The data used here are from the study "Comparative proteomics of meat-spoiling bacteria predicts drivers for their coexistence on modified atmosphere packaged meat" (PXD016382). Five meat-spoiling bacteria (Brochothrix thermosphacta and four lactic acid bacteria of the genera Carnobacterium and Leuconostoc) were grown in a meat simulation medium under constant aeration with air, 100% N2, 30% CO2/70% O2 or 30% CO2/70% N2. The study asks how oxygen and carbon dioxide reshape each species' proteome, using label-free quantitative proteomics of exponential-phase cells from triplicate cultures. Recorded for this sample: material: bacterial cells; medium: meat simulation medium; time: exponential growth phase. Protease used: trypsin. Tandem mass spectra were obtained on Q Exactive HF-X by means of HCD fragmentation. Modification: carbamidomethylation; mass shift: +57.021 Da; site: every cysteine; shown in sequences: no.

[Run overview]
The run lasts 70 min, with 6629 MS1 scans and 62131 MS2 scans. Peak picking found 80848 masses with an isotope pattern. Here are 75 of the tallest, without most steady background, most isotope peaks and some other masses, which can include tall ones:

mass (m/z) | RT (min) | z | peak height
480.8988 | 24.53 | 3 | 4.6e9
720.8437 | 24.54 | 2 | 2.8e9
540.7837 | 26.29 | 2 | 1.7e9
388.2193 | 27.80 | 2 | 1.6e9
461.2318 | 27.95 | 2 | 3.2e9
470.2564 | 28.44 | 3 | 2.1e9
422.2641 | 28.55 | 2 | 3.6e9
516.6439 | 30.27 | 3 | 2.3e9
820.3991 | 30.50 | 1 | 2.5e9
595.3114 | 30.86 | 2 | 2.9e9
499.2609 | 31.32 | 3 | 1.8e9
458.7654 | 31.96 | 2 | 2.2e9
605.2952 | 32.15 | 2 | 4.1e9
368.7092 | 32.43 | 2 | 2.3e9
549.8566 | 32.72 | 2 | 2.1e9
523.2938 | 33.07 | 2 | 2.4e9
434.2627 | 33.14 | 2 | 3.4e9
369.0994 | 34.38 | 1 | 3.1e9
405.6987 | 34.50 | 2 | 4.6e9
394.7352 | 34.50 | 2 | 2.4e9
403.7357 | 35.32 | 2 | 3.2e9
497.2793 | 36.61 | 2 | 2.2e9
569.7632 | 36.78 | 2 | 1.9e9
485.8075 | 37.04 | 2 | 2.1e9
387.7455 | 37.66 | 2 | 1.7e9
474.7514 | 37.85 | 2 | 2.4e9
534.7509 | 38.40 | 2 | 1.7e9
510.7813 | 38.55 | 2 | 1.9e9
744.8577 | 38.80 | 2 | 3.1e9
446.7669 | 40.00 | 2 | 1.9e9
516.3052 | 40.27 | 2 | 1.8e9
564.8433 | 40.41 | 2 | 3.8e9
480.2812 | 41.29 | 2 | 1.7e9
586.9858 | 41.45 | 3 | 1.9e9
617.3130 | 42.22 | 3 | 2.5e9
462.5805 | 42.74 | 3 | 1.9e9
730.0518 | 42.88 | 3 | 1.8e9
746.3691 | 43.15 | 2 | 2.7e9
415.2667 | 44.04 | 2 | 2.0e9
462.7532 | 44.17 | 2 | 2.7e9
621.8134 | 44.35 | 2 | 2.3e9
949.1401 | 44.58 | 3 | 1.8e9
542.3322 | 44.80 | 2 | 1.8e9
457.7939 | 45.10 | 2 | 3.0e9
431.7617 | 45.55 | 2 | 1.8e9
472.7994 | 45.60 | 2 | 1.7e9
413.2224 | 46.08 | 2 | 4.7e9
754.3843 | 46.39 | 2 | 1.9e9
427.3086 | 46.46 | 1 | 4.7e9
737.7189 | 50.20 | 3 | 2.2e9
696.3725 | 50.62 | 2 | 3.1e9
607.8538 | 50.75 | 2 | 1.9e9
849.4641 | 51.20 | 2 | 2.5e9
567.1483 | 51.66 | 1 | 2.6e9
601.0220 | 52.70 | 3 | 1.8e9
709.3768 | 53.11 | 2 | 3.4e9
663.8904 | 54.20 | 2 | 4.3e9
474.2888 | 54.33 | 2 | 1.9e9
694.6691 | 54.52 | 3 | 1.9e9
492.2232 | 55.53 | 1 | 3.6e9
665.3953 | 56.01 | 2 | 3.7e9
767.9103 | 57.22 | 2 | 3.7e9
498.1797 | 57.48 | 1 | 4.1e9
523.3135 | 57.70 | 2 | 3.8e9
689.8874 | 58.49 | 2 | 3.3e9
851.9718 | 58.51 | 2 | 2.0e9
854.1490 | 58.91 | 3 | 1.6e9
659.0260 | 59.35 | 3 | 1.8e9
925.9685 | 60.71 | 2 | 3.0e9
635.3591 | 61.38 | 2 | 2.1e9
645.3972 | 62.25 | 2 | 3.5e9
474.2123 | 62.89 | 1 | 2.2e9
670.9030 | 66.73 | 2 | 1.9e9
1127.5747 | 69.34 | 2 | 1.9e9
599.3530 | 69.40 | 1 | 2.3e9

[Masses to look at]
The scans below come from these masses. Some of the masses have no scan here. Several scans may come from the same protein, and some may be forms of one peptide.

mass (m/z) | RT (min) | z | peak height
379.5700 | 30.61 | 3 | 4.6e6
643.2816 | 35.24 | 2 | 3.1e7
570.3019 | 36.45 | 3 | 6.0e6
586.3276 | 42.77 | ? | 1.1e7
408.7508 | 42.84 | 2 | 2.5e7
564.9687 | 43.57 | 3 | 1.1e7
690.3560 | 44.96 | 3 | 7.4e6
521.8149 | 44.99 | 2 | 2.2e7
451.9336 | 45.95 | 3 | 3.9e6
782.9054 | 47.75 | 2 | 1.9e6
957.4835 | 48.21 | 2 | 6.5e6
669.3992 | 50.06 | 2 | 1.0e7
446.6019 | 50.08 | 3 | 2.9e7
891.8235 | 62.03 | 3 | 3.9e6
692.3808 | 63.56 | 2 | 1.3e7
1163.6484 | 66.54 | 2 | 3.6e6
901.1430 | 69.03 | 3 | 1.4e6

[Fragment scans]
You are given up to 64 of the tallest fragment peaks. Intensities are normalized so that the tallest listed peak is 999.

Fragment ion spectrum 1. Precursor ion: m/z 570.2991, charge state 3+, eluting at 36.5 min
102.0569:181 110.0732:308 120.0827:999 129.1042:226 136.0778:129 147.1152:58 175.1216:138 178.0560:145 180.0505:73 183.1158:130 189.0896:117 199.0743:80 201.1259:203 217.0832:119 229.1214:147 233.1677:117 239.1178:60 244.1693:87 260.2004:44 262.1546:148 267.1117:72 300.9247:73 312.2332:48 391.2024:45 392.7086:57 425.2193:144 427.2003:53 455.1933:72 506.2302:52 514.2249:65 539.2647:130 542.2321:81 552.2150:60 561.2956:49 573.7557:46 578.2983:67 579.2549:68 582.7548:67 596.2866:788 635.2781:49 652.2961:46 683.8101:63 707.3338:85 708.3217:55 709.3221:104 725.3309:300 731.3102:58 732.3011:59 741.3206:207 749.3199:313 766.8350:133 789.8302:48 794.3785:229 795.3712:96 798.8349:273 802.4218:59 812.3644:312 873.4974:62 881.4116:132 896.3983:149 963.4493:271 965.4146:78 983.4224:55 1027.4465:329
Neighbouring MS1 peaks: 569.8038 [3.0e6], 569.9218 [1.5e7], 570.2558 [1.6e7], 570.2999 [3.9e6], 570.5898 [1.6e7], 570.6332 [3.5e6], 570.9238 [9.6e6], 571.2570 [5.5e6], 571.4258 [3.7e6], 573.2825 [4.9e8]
Match: KLNM[Oxidation]PTTLSECGITK
Estimated probability: 90%
Fragment ions:
- immonium E, 102.0569
- y1-18, 129.1042
- y1, 147.1152
- y4-17^2, 201.1259
- b7-18^2, 392.7086
- y5, 578.2983
- y6, 707.3338
- y13-18^2, 725.3309
- y7, 794.3785
- b7, 802.4218

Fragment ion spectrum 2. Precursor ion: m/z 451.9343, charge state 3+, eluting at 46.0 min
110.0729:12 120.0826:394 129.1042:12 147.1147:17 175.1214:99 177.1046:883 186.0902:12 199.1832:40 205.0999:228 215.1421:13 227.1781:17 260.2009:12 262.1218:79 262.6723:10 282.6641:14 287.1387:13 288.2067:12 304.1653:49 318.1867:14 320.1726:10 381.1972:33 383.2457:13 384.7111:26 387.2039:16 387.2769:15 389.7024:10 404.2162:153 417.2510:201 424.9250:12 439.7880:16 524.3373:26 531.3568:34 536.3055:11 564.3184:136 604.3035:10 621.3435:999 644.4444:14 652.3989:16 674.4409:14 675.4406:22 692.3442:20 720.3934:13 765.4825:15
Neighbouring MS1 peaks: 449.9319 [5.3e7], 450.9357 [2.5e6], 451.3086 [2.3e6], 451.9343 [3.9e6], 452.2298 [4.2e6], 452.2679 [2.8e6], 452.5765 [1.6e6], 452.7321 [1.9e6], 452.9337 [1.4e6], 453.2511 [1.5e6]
Match: M[Oxidation]NTLLLQHVIR
Estimated probability: 90%
Fragment ions:
- immonium H, 110.0729
- y1, 175.1214
- y4^2, 262.6723
- y2, 288.2067
- y5-17^2, 318.1867
- y6^2, 383.2457
- y3, 387.2769
- y7^2, 439.7880
- y4, 524.3373
- y5, 652.3989
- y6, 765.4825

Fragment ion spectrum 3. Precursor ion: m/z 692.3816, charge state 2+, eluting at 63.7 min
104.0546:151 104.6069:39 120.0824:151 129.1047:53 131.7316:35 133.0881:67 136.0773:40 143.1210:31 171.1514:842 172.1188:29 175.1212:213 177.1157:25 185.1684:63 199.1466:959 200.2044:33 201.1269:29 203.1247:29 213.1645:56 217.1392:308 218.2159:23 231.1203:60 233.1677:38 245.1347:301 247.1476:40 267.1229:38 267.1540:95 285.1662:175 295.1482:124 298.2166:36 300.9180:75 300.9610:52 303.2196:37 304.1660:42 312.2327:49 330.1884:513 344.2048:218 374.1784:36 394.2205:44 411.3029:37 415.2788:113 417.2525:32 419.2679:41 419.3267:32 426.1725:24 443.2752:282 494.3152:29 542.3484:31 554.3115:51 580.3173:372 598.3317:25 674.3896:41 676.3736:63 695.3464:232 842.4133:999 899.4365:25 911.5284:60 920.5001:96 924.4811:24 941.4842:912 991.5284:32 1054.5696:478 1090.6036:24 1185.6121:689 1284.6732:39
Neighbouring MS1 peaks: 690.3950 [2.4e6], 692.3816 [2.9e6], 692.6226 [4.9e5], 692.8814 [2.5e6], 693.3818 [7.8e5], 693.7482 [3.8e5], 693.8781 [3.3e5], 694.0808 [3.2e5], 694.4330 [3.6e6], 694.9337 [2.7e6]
Match: VVMLVFDYLER
Estimated probability: 99%
Fragment ions:
- immonium M, 104.0546
- immonium F, 120.0824
- immonium Y, 136.0773
- a2, 171.1514
- y1, 175.1212
- internal LV-28, 185.1684
- b2, 199.1466
- internal VM-28, 203.1247
- internal LV, 213.1645
- internal ML-28, 217.1392
- internal VM, 231.1203
- internal ML, 245.1347
- internal VF, 247.1476
- y2, 304.1660
- b3, 330.1884
- internal VML, 344.2048
- a4, 415.2788
- y3, 417.2525
- internal FDY, 426.1725
- b4, 443.2752
- b5, 542.3484
- y4, 580.3173
- y5, 695.3464
- y6, 842.4133
- y7, 941.4842
- y8, 1054.5696
- y9, 1185.6121
- y10, 1284.6732

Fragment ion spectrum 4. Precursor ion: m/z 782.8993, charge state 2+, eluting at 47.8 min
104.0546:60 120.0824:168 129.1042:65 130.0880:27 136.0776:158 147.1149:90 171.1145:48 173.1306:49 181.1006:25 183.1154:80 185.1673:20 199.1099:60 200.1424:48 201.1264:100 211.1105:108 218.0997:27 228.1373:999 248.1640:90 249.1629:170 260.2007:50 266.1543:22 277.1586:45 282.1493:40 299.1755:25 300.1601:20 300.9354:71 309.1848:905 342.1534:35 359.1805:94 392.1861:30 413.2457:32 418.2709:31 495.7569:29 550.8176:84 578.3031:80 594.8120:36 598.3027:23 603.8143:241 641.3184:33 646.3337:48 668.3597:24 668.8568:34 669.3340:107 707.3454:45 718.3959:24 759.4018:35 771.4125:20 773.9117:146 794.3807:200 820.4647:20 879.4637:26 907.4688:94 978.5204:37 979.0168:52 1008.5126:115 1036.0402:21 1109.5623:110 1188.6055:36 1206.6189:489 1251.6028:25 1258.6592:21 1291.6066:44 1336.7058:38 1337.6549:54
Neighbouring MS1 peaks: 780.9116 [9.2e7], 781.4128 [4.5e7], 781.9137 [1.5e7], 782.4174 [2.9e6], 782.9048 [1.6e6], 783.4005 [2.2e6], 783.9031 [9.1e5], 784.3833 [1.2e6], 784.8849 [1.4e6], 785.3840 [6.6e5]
Compared with scan 1, this peptide measures about 144.09 Da lighter. Shared peaks include scan 1's y1, y5, y6 and y7.
Match: LNMPTTLSECGITK
Estimated probability: 99%
Fragment ions:
- immonium M, 104.0546
- y1-18, 129.1042
- y1-17, 130.0880
- y1, 147.1149
- internal GI, 171.1145
- internal LS-28, 173.1306
- internal PT-18, 181.1006
- internal LS-18, 183.1154
- internal PT, 199.1099
- a2, 200.1424
- internal LS, 201.1264
- b2-17, 211.1105
- b2, 228.1373
- y2, 248.1640
- internal PTT-18, 282.1493
- internal PTT, 300.1601
- b3-17, 342.1534
- b3, 359.1805
- internal PTTL, 413.2457
- y4, 418.2709
- y9-18^2, 495.7569
- y5, 578.3031
- y11-18^2, 594.8120
- y11^2, 603.8143
- y12^2, 669.3340
- y6, 707.3454
- b7, 771.4125
- y7, 794.3807
- y8, 907.4688
- y9, 1008.5126
- y10, 1109.5623
- y11-18, 1188.6055
- y11, 1206.6189
- y12, 1337.6549

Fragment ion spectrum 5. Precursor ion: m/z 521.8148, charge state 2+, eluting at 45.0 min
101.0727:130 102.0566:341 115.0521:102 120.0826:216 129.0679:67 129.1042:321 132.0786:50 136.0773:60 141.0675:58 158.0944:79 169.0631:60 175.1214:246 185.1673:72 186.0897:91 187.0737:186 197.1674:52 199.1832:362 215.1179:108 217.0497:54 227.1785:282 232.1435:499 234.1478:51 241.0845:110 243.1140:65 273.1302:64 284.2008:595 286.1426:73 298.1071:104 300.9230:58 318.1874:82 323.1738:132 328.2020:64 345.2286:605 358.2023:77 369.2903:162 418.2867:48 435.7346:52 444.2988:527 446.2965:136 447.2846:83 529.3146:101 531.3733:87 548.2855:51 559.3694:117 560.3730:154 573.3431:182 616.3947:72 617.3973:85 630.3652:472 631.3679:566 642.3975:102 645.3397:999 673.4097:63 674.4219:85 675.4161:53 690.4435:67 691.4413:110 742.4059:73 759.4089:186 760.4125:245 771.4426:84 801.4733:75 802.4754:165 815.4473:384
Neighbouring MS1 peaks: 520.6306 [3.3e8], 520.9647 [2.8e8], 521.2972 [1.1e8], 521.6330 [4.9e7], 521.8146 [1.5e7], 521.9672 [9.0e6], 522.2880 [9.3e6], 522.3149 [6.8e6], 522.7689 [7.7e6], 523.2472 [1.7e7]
Match: LLGLPASNTR selected as M+1
Estimated probability: 99%
Fragment ions:
- y1-17, 158.0944
- y1, 175.1214
- a2, 199.1832
- b2, 227.1785
- b3, 284.2008
- y6^2, 323.1738
- y5, 548.2855
- y6, 645.3397
- y8, 815.4473

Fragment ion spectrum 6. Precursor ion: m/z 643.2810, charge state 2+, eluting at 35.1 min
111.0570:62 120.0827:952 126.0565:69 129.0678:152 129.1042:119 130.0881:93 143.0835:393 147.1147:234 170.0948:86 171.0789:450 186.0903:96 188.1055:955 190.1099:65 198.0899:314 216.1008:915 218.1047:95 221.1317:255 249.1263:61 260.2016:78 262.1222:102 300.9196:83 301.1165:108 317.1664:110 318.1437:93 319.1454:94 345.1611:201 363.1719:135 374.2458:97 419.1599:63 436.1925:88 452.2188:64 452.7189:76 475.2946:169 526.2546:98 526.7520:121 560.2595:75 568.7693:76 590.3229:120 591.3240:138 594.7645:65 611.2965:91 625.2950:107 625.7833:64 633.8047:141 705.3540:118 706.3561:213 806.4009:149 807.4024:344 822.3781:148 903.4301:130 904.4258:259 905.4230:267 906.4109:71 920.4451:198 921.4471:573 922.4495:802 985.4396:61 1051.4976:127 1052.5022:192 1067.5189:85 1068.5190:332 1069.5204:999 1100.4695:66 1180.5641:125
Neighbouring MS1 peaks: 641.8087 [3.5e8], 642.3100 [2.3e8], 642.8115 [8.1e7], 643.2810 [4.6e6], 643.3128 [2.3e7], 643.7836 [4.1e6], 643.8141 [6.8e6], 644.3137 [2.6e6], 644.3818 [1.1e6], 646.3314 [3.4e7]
Match: ANDYSDALCEK
Estimated probability: 90%
Fragment ions:
- y1-18, 129.1042
- y1-17, 130.0881
- y1, 147.1147
- b2, 186.0903
- b3, 301.1165
- y3-17, 419.1599
- y3, 436.1925
- y7, 822.3781
- y8, 985.4396
- y9, 1100.4695

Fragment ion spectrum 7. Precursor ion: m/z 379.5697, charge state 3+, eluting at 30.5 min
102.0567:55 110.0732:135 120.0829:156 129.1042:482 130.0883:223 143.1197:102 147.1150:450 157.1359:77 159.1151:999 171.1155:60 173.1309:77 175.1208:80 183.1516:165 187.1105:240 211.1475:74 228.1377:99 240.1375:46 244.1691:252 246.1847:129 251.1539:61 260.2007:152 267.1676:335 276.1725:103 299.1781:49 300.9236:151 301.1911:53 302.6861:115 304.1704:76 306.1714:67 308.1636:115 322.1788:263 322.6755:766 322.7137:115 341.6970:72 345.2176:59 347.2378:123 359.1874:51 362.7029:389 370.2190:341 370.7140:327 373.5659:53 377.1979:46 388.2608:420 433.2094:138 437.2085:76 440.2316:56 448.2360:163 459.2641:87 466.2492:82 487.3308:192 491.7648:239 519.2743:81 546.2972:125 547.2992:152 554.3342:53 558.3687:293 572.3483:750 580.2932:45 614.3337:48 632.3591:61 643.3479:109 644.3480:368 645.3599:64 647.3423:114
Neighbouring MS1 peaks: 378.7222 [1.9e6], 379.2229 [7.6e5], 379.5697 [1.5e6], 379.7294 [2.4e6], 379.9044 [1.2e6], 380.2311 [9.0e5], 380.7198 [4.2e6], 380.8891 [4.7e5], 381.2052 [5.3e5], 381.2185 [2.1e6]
Match: EKHAIAVGALK
Estimated probability: 99%
Fragment ions:
- a1, 102.0567
- immonium H, 110.0732
- y1-18, 129.1042
- y1-17, 130.0883
- y1, 147.1150
- internal AVG, 228.1377
- b2-18, 240.1375
- y5^2, 244.1691
- y2, 260.2007
- internal AVGA, 299.1781
- p-18^3, 373.5659
- b3-18, 377.1979
- y4, 388.2608
- b4-18, 448.2360
- b4, 466.2492
- y5, 487.3308
- y6, 558.3687
- b6-18, 632.3591

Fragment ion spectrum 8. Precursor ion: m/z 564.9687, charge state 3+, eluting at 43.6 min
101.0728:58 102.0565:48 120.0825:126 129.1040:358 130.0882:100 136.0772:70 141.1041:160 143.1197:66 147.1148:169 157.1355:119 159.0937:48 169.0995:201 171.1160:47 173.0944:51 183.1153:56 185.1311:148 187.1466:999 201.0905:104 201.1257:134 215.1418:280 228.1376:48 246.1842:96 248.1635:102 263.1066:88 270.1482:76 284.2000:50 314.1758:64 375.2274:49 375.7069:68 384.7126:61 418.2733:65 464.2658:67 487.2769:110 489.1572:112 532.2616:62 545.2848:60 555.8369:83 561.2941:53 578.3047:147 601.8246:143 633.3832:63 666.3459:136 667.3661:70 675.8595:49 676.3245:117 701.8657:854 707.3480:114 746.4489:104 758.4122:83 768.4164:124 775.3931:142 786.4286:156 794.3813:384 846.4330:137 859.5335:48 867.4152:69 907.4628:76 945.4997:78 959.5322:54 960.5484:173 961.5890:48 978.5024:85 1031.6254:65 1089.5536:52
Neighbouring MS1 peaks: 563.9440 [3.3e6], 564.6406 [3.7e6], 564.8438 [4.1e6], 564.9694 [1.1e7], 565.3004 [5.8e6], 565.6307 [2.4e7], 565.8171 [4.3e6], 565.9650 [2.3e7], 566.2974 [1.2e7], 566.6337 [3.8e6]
Relative to scan 1, this peptide measures about 15.99 Da lighter. The peaks in common include that scan's y1, y5, y6 and y7. Shifted by that mass: scan 1's b7 to 786.4286.
Match: KLNMPTTLSECGITK
Estimated probability: 99%
Fragment ions:
- immonium E, 102.0565
- y1-18, 129.1040
- y1-17, 130.0882
- y1, 147.1148
- y4-17^2, 201.1257
- y2, 248.1635
- b7-18^2, 384.7126
- y4, 418.2733
- b4, 487.2769
- y5, 578.3047
- b6-18, 667.3661
- y6, 707.3480
- b7-18, 768.4164
- b7, 786.4286
- y7, 794.3813
- y8, 907.4628

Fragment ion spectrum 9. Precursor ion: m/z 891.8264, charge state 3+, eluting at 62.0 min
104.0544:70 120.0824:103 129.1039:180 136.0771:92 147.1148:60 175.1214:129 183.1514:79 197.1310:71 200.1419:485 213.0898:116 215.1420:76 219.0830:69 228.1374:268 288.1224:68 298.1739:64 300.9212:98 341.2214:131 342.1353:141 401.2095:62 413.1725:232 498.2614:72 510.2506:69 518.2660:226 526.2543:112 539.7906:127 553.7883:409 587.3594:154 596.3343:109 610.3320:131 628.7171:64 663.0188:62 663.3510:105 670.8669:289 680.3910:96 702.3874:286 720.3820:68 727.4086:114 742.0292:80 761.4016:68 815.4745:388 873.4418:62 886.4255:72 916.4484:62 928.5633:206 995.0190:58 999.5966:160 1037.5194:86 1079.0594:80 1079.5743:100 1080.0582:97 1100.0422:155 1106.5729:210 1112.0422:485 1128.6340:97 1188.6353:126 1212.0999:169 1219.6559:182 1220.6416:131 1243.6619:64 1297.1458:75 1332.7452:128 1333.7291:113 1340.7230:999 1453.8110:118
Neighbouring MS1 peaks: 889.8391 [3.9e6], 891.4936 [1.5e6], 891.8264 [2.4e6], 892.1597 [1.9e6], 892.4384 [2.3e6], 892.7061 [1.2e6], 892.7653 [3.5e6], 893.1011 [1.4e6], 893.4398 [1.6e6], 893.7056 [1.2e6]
Match: AM[Oxidation]KYPIVTDAILPDEAILDAELVR selected as M+1
Estimated probability: 99%
Fragment ions:
- immonium M, 104.0544
- immonium Y, 136.0771
- y1, 175.1214
- internal PD, 213.0898
- b2, 219.0830
- internal TDA, 288.1224
- internal PDE, 342.1353
- internal TDAI, 401.2095
- internal PDEA, 413.1725
- b4, 510.2506
- b9^2, 518.2660
- internal PDEAI, 526.2543
- b10^2, 553.7883
- y5, 587.3594
- b11^2, 610.3320
- y12^2, 670.8669
- y6, 702.3874
- b6, 720.3820
- y13^2, 727.4086
- y7, 815.4745
- y8, 928.5633
- y9, 999.5966
- b10, 1106.5729
- y10, 1128.6340
- b11, 1219.6559
- y11, 1243.6619
- b12, 1332.7452
- y12, 1340.7230
- y13, 1453.8110

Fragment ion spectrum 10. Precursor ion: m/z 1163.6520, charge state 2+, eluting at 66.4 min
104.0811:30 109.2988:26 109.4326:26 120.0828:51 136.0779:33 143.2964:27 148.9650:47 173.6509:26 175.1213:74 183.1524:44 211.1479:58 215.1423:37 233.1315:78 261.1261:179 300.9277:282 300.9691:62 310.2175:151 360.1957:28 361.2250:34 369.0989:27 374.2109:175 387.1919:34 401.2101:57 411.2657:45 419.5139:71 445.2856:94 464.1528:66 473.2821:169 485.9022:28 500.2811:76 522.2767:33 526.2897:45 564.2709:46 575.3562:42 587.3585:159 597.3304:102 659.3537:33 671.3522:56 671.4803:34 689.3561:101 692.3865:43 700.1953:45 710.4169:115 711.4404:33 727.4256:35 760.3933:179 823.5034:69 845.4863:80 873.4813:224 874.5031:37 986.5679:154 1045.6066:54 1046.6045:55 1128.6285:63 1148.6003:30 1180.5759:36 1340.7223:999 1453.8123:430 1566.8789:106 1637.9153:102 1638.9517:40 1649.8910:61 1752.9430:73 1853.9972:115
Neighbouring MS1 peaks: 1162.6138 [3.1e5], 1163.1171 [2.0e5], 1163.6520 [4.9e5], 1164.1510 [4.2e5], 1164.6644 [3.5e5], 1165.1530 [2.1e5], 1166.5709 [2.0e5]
Match: YPIVTDAILPDEAILDAELVR
Estimated probability: 98%
Fragment ions:
- immonium Y, 136.0779
- y1, 175.1213
- internal PI-28, 183.1524
- internal PI, 211.1479
- a2, 233.1315
- b2, 261.1261
- internal PIV, 310.2175
- b3, 374.2109
- internal VTDA, 387.1919
- internal TDAI, 401.2101
- internal PIVT, 411.2657
- a4, 445.2856
- b4, 473.2821
- internal PIVTD, 526.2897
- y5, 587.3585
- internal PIVTDA, 597.3304
- b6-18, 671.3522
- b6, 689.3561
- b7, 760.3933
- a8, 845.4863
- b8, 873.4813
- b9, 986.5679
- y10, 1128.6285
- y12, 1340.7223
- y13, 1453.8123
- y14, 1566.8789
- y15, 1637.9153
- y16, 1752.9430
- y17, 1853.9972
Probably mixed in: SNDM[Oxidation]IVAASQFVTQLQTIVSR, 2+, precursor 1162.61. Ions: y3 361.2250, b4 464.1528, y5 575.3562, y9 1045.6066

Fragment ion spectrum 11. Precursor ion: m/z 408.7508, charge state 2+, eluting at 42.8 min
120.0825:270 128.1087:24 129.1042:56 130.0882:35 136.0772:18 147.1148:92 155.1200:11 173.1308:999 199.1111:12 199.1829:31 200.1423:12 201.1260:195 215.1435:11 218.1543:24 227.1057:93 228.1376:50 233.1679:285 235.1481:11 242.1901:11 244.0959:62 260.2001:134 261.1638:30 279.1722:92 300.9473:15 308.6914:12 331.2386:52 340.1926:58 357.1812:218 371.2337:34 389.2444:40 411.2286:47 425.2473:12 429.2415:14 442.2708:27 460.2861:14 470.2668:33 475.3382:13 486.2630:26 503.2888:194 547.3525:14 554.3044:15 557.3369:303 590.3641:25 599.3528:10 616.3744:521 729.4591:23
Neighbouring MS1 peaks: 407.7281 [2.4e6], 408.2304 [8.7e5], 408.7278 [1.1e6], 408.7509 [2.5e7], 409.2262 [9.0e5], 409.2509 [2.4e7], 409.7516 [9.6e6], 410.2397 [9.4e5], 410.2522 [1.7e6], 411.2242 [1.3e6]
Match: SLINEIK
Estimated probability: 95%
Fragment ions:
- y1-18, 129.1042
- y1-17, 130.0882
- y1, 147.1148
- a2, 173.1308
- internal IN-28, 200.1423
- b2, 201.1260
- internal IN, 228.1376
- y2-18, 242.1901
- internal NE, 244.0959
- y2, 260.2001
- y5^2, 308.6914
- internal INE, 357.1812
- y3-18, 371.2337
- y3, 389.2444
- b4-17, 411.2286
- internal LINE, 470.2668
- y4-17, 486.2630
- y4, 503.2888
- y5-17, 599.3528
- y5, 616.3744
- y6, 729.4591

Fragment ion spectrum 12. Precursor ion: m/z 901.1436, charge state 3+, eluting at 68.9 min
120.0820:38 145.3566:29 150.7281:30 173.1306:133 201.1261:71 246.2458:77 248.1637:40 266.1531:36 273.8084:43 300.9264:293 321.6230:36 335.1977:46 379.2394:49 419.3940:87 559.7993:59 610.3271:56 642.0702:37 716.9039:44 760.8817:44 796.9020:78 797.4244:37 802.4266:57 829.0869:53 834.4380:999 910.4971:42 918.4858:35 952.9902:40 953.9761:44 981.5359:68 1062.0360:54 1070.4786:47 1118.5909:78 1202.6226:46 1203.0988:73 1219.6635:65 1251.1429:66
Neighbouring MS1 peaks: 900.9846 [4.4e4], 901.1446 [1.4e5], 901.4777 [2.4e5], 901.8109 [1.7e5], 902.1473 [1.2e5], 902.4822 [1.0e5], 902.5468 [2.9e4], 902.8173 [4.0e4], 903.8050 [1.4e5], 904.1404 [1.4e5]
Match: TVPPAITADTGMDVLTHALEAYVSTK
Estimated probability: 90%
Fragment ions:
- a2, 173.1306
- b2, 201.1261
- y2, 248.1637
- internal PPA, 266.1531
- y3, 335.1977
- internal PPAI, 379.2394
- y10^2, 559.7993
- y11^2, 610.3271
- y7, 797.4244
- y24^3, 834.4380
- y8, 910.4971
- y17^2, 918.4858
- b19^2, 952.9902
- y9, 981.5359
- y20^2, 1062.0360
- y10, 1118.5909
- y23^2, 1202.6226
- y11, 1219.6635
- y24^2, 1251.1429

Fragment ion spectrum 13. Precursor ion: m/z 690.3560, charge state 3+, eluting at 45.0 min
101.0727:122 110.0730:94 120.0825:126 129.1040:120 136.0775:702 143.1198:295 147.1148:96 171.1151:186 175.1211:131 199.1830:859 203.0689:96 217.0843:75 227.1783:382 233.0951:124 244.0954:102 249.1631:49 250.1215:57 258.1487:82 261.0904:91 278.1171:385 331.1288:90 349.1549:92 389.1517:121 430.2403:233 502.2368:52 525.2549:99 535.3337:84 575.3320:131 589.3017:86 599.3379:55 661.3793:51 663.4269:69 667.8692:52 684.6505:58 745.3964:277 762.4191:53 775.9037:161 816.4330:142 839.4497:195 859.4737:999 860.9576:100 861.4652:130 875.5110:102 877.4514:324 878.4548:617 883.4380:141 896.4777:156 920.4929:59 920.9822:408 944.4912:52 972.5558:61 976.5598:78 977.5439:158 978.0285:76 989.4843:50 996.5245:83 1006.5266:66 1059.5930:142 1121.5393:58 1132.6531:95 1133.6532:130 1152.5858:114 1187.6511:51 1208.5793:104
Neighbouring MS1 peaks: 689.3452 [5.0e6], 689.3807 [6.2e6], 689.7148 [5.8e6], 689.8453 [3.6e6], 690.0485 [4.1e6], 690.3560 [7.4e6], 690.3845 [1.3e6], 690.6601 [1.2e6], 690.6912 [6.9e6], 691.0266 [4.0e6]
Match: YNAGITDFQSIPTSEAAKR
Estimated probability: 99%
Fragment ions:
- immonium Q, 101.0727
- immonium F, 120.0825
- immonium Y, 136.0775
- y1, 175.1211
- a2, 250.1215
- b2-17, 261.0904
- b2, 278.1171
- b3, 349.1549
- b4-17, 389.1517
- y8^2, 430.2403
- b5-17, 502.2368
- y12^2, 667.8692
- y7-17, 745.3964
- y7, 762.4191
- y14^2, 775.9037
- y8, 859.4737
- y16^2, 860.9576
- y16^2 M+1, 861.4652
- y17^2, 896.4777
- y18-18^2, 944.4912
- y9, 972.5558
- y10, 1059.5930
- y11, 1187.6511

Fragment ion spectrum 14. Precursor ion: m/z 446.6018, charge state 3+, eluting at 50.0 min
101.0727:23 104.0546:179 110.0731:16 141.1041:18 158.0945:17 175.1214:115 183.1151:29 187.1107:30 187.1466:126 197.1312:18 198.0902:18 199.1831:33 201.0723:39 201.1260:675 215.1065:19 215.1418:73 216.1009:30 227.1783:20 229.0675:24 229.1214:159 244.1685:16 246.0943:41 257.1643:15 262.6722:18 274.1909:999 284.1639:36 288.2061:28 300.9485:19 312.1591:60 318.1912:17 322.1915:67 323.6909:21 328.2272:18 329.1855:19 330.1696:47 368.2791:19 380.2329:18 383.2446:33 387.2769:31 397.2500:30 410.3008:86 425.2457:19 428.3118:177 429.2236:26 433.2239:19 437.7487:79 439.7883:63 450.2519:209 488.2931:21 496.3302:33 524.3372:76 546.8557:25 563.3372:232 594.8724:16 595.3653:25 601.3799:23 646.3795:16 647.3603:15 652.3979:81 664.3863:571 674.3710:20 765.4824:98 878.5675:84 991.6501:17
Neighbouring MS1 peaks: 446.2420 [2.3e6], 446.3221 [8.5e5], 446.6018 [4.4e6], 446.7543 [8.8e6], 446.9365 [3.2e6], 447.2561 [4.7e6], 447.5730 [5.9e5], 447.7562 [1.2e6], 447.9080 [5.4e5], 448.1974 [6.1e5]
Compared with scan 2, this peptide measures about 16.00 Da lighter. The peaks in common include that scan's y2, y3, y4, y4^2, y5, y6, y6^2 and y7^2.
Match: MNTLLLQHVIR
Estimated probability: 99%
Fragment ions:
- immonium Q, 101.0727
- immonium M, 104.0546
- immonium H, 110.0731
- y1-17, 158.0945
- y1, 175.1214
- b2-17, 229.0675
- b2, 246.0943
- y4^2, 262.6722
- y2, 288.2061
- y5-17^2, 318.1912
- y6^2, 383.2446
- y3, 387.2769
- y7^2, 439.7883
- y8^2, 496.3302
- y4, 524.3372
- y9^2, 546.8557
- y10-18^2, 594.8724
- y10-17^2, 595.3653
- y5, 652.3979
- y6, 765.4824
- y7, 878.5675
- y8, 991.6501
Probably mixed in: DLTLQFR, 2+, precursor 446.75. Ions: b2 229.1214, y2 322.1915, b3 330.1696, y3 450.2519, y4 563.3372, y5 664.3863

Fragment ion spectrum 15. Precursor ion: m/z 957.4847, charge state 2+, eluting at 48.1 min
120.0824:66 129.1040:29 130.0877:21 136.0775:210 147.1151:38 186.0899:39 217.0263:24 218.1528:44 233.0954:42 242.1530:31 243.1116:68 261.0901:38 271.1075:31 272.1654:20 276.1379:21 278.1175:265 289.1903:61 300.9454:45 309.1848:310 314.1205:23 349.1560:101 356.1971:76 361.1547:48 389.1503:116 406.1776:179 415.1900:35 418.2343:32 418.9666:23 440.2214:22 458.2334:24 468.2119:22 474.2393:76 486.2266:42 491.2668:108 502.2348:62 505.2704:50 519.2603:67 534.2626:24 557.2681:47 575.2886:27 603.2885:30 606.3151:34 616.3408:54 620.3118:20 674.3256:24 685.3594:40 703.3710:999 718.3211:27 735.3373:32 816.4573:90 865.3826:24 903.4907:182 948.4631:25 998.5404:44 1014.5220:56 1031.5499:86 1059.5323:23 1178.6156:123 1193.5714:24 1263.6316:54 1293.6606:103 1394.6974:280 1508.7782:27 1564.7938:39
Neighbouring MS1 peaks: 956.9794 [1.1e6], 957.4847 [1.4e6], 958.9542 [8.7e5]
Match: YNAGITDFQSIPTSEAAK selected as M+1
Estimated probability: 98%
Fragment ions:
- immonium F, 120.0824
- y1-18, 129.1040
- y1-17, 130.0877
- immonium Y, 136.0775
- y1, 147.1151
- internal NA, 186.0899
- y2, 218.1528
- internal AGI, 242.1530
- internal NAG, 243.1116
- b2-17, 261.0901
- y3-17, 272.1654
- internal FQ, 276.1379
- b2, 278.1175
- y3, 289.1903
- b3, 349.1560
- internal NAGI, 356.1971
- b4-17, 389.1503
- b4, 406.1776
- internal PTSE, 415.1900
- y4, 418.2343
- internal PTSEA, 486.2266
- a5, 491.2668
- b5-17, 502.2348
- y5, 505.2704
- b5, 519.2603
- b6-17, 603.2885
- y6, 606.3151
- b6, 620.3118
- y7-18, 685.3594
- y7, 703.3710
- b7-17, 718.3211
- b7, 735.3373
- y8, 816.4573
- b8-17, 865.3826
- y9, 903.4907
- p-17^2, 948.4631
- y10-17, 1014.5220
- y10, 1031.5499
- y11, 1178.6156
- b11-17, 1193.5714
- y12, 1293.6606
- y13, 1394.6974
- y15, 1564.7938

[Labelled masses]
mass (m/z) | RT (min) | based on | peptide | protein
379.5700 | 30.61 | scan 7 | EKHAIAVGALK | 1-propanol dehydrogenase PduQ (A0AAW9JT90)
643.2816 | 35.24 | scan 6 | ANDYSDALCEK | 1-propanol dehydrogenase PduQ (A0AAW9JT90)
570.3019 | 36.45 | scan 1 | KLNM[Oxidation]PTTLSECGITK | 1-propanol dehydrogenase PduQ (A0AAW9JT90)
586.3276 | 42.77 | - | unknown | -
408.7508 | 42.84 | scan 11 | SLINEIK | 1-propanol dehydrogenase PduQ (A0AAW9JT90)
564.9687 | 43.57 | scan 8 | KLNMPTTLSECGITK | 1-propanol dehydrogenase PduQ (A0AAW9JT90)
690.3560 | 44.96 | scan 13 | YNAGITDFQSIPTSEAAKR | 1-propanol dehydrogenase PduQ (A0AAW9JT90)
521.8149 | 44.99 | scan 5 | LLGLPASNTR selected as M+1 | 1-propanol dehydrogenase PduQ (A0AAW9JT90)
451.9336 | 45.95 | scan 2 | M[Oxidation]NTLLLQHVIR | 1-propanol dehydrogenase PduQ (A0AAW9JT90)
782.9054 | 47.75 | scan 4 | LNMPTTLSECGITK | 1-propanol dehydrogenase PduQ (A0AAW9JT90)
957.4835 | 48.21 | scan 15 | YNAGITDFQSIPTSEAAK selected as M+1 | 1-propanol dehydrogenase PduQ (A0AAW9JT90)
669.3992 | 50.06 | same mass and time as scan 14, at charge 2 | MNTLLLQHVIR | 1-propanol dehydrogenase PduQ (A0AAW9JT90)
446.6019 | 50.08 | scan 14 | MNTLLLQHVIR | 1-propanol dehydrogenase PduQ (A0AAW9JT90)
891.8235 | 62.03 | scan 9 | AM[Oxidation]KYPIVTDAILPDEAILDAELVR selected as M+1 | 1-propanol dehydrogenase PduQ (A0AAW9JT90)
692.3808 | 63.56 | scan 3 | VVMLVFDYLER | 1-propanol dehydrogenase PduQ (A0AAW9JT90)
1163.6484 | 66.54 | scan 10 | YPIVTDAILPDEAILDAELVR | 1-propanol dehydrogenase PduQ (A0AAW9JT90)
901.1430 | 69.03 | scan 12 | TVPPAITADTGMDVLTHALEAYVSTK | 1-propanol dehydrogenase PduQ (A0AAW9JT90)

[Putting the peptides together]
- Scans 1, 2, 3, 4, 5, 6, 7, 8, 9, 10, 11, 12, 13, 14 and 15: 13 peptides of 1-propanol dehydrogenase PduQ (RAK27_04030, A0AAW9JT90). These scans cover residues 140-211, 262-291, 298-307, 312-318, 323-337 and 343-353 of its 378 residues.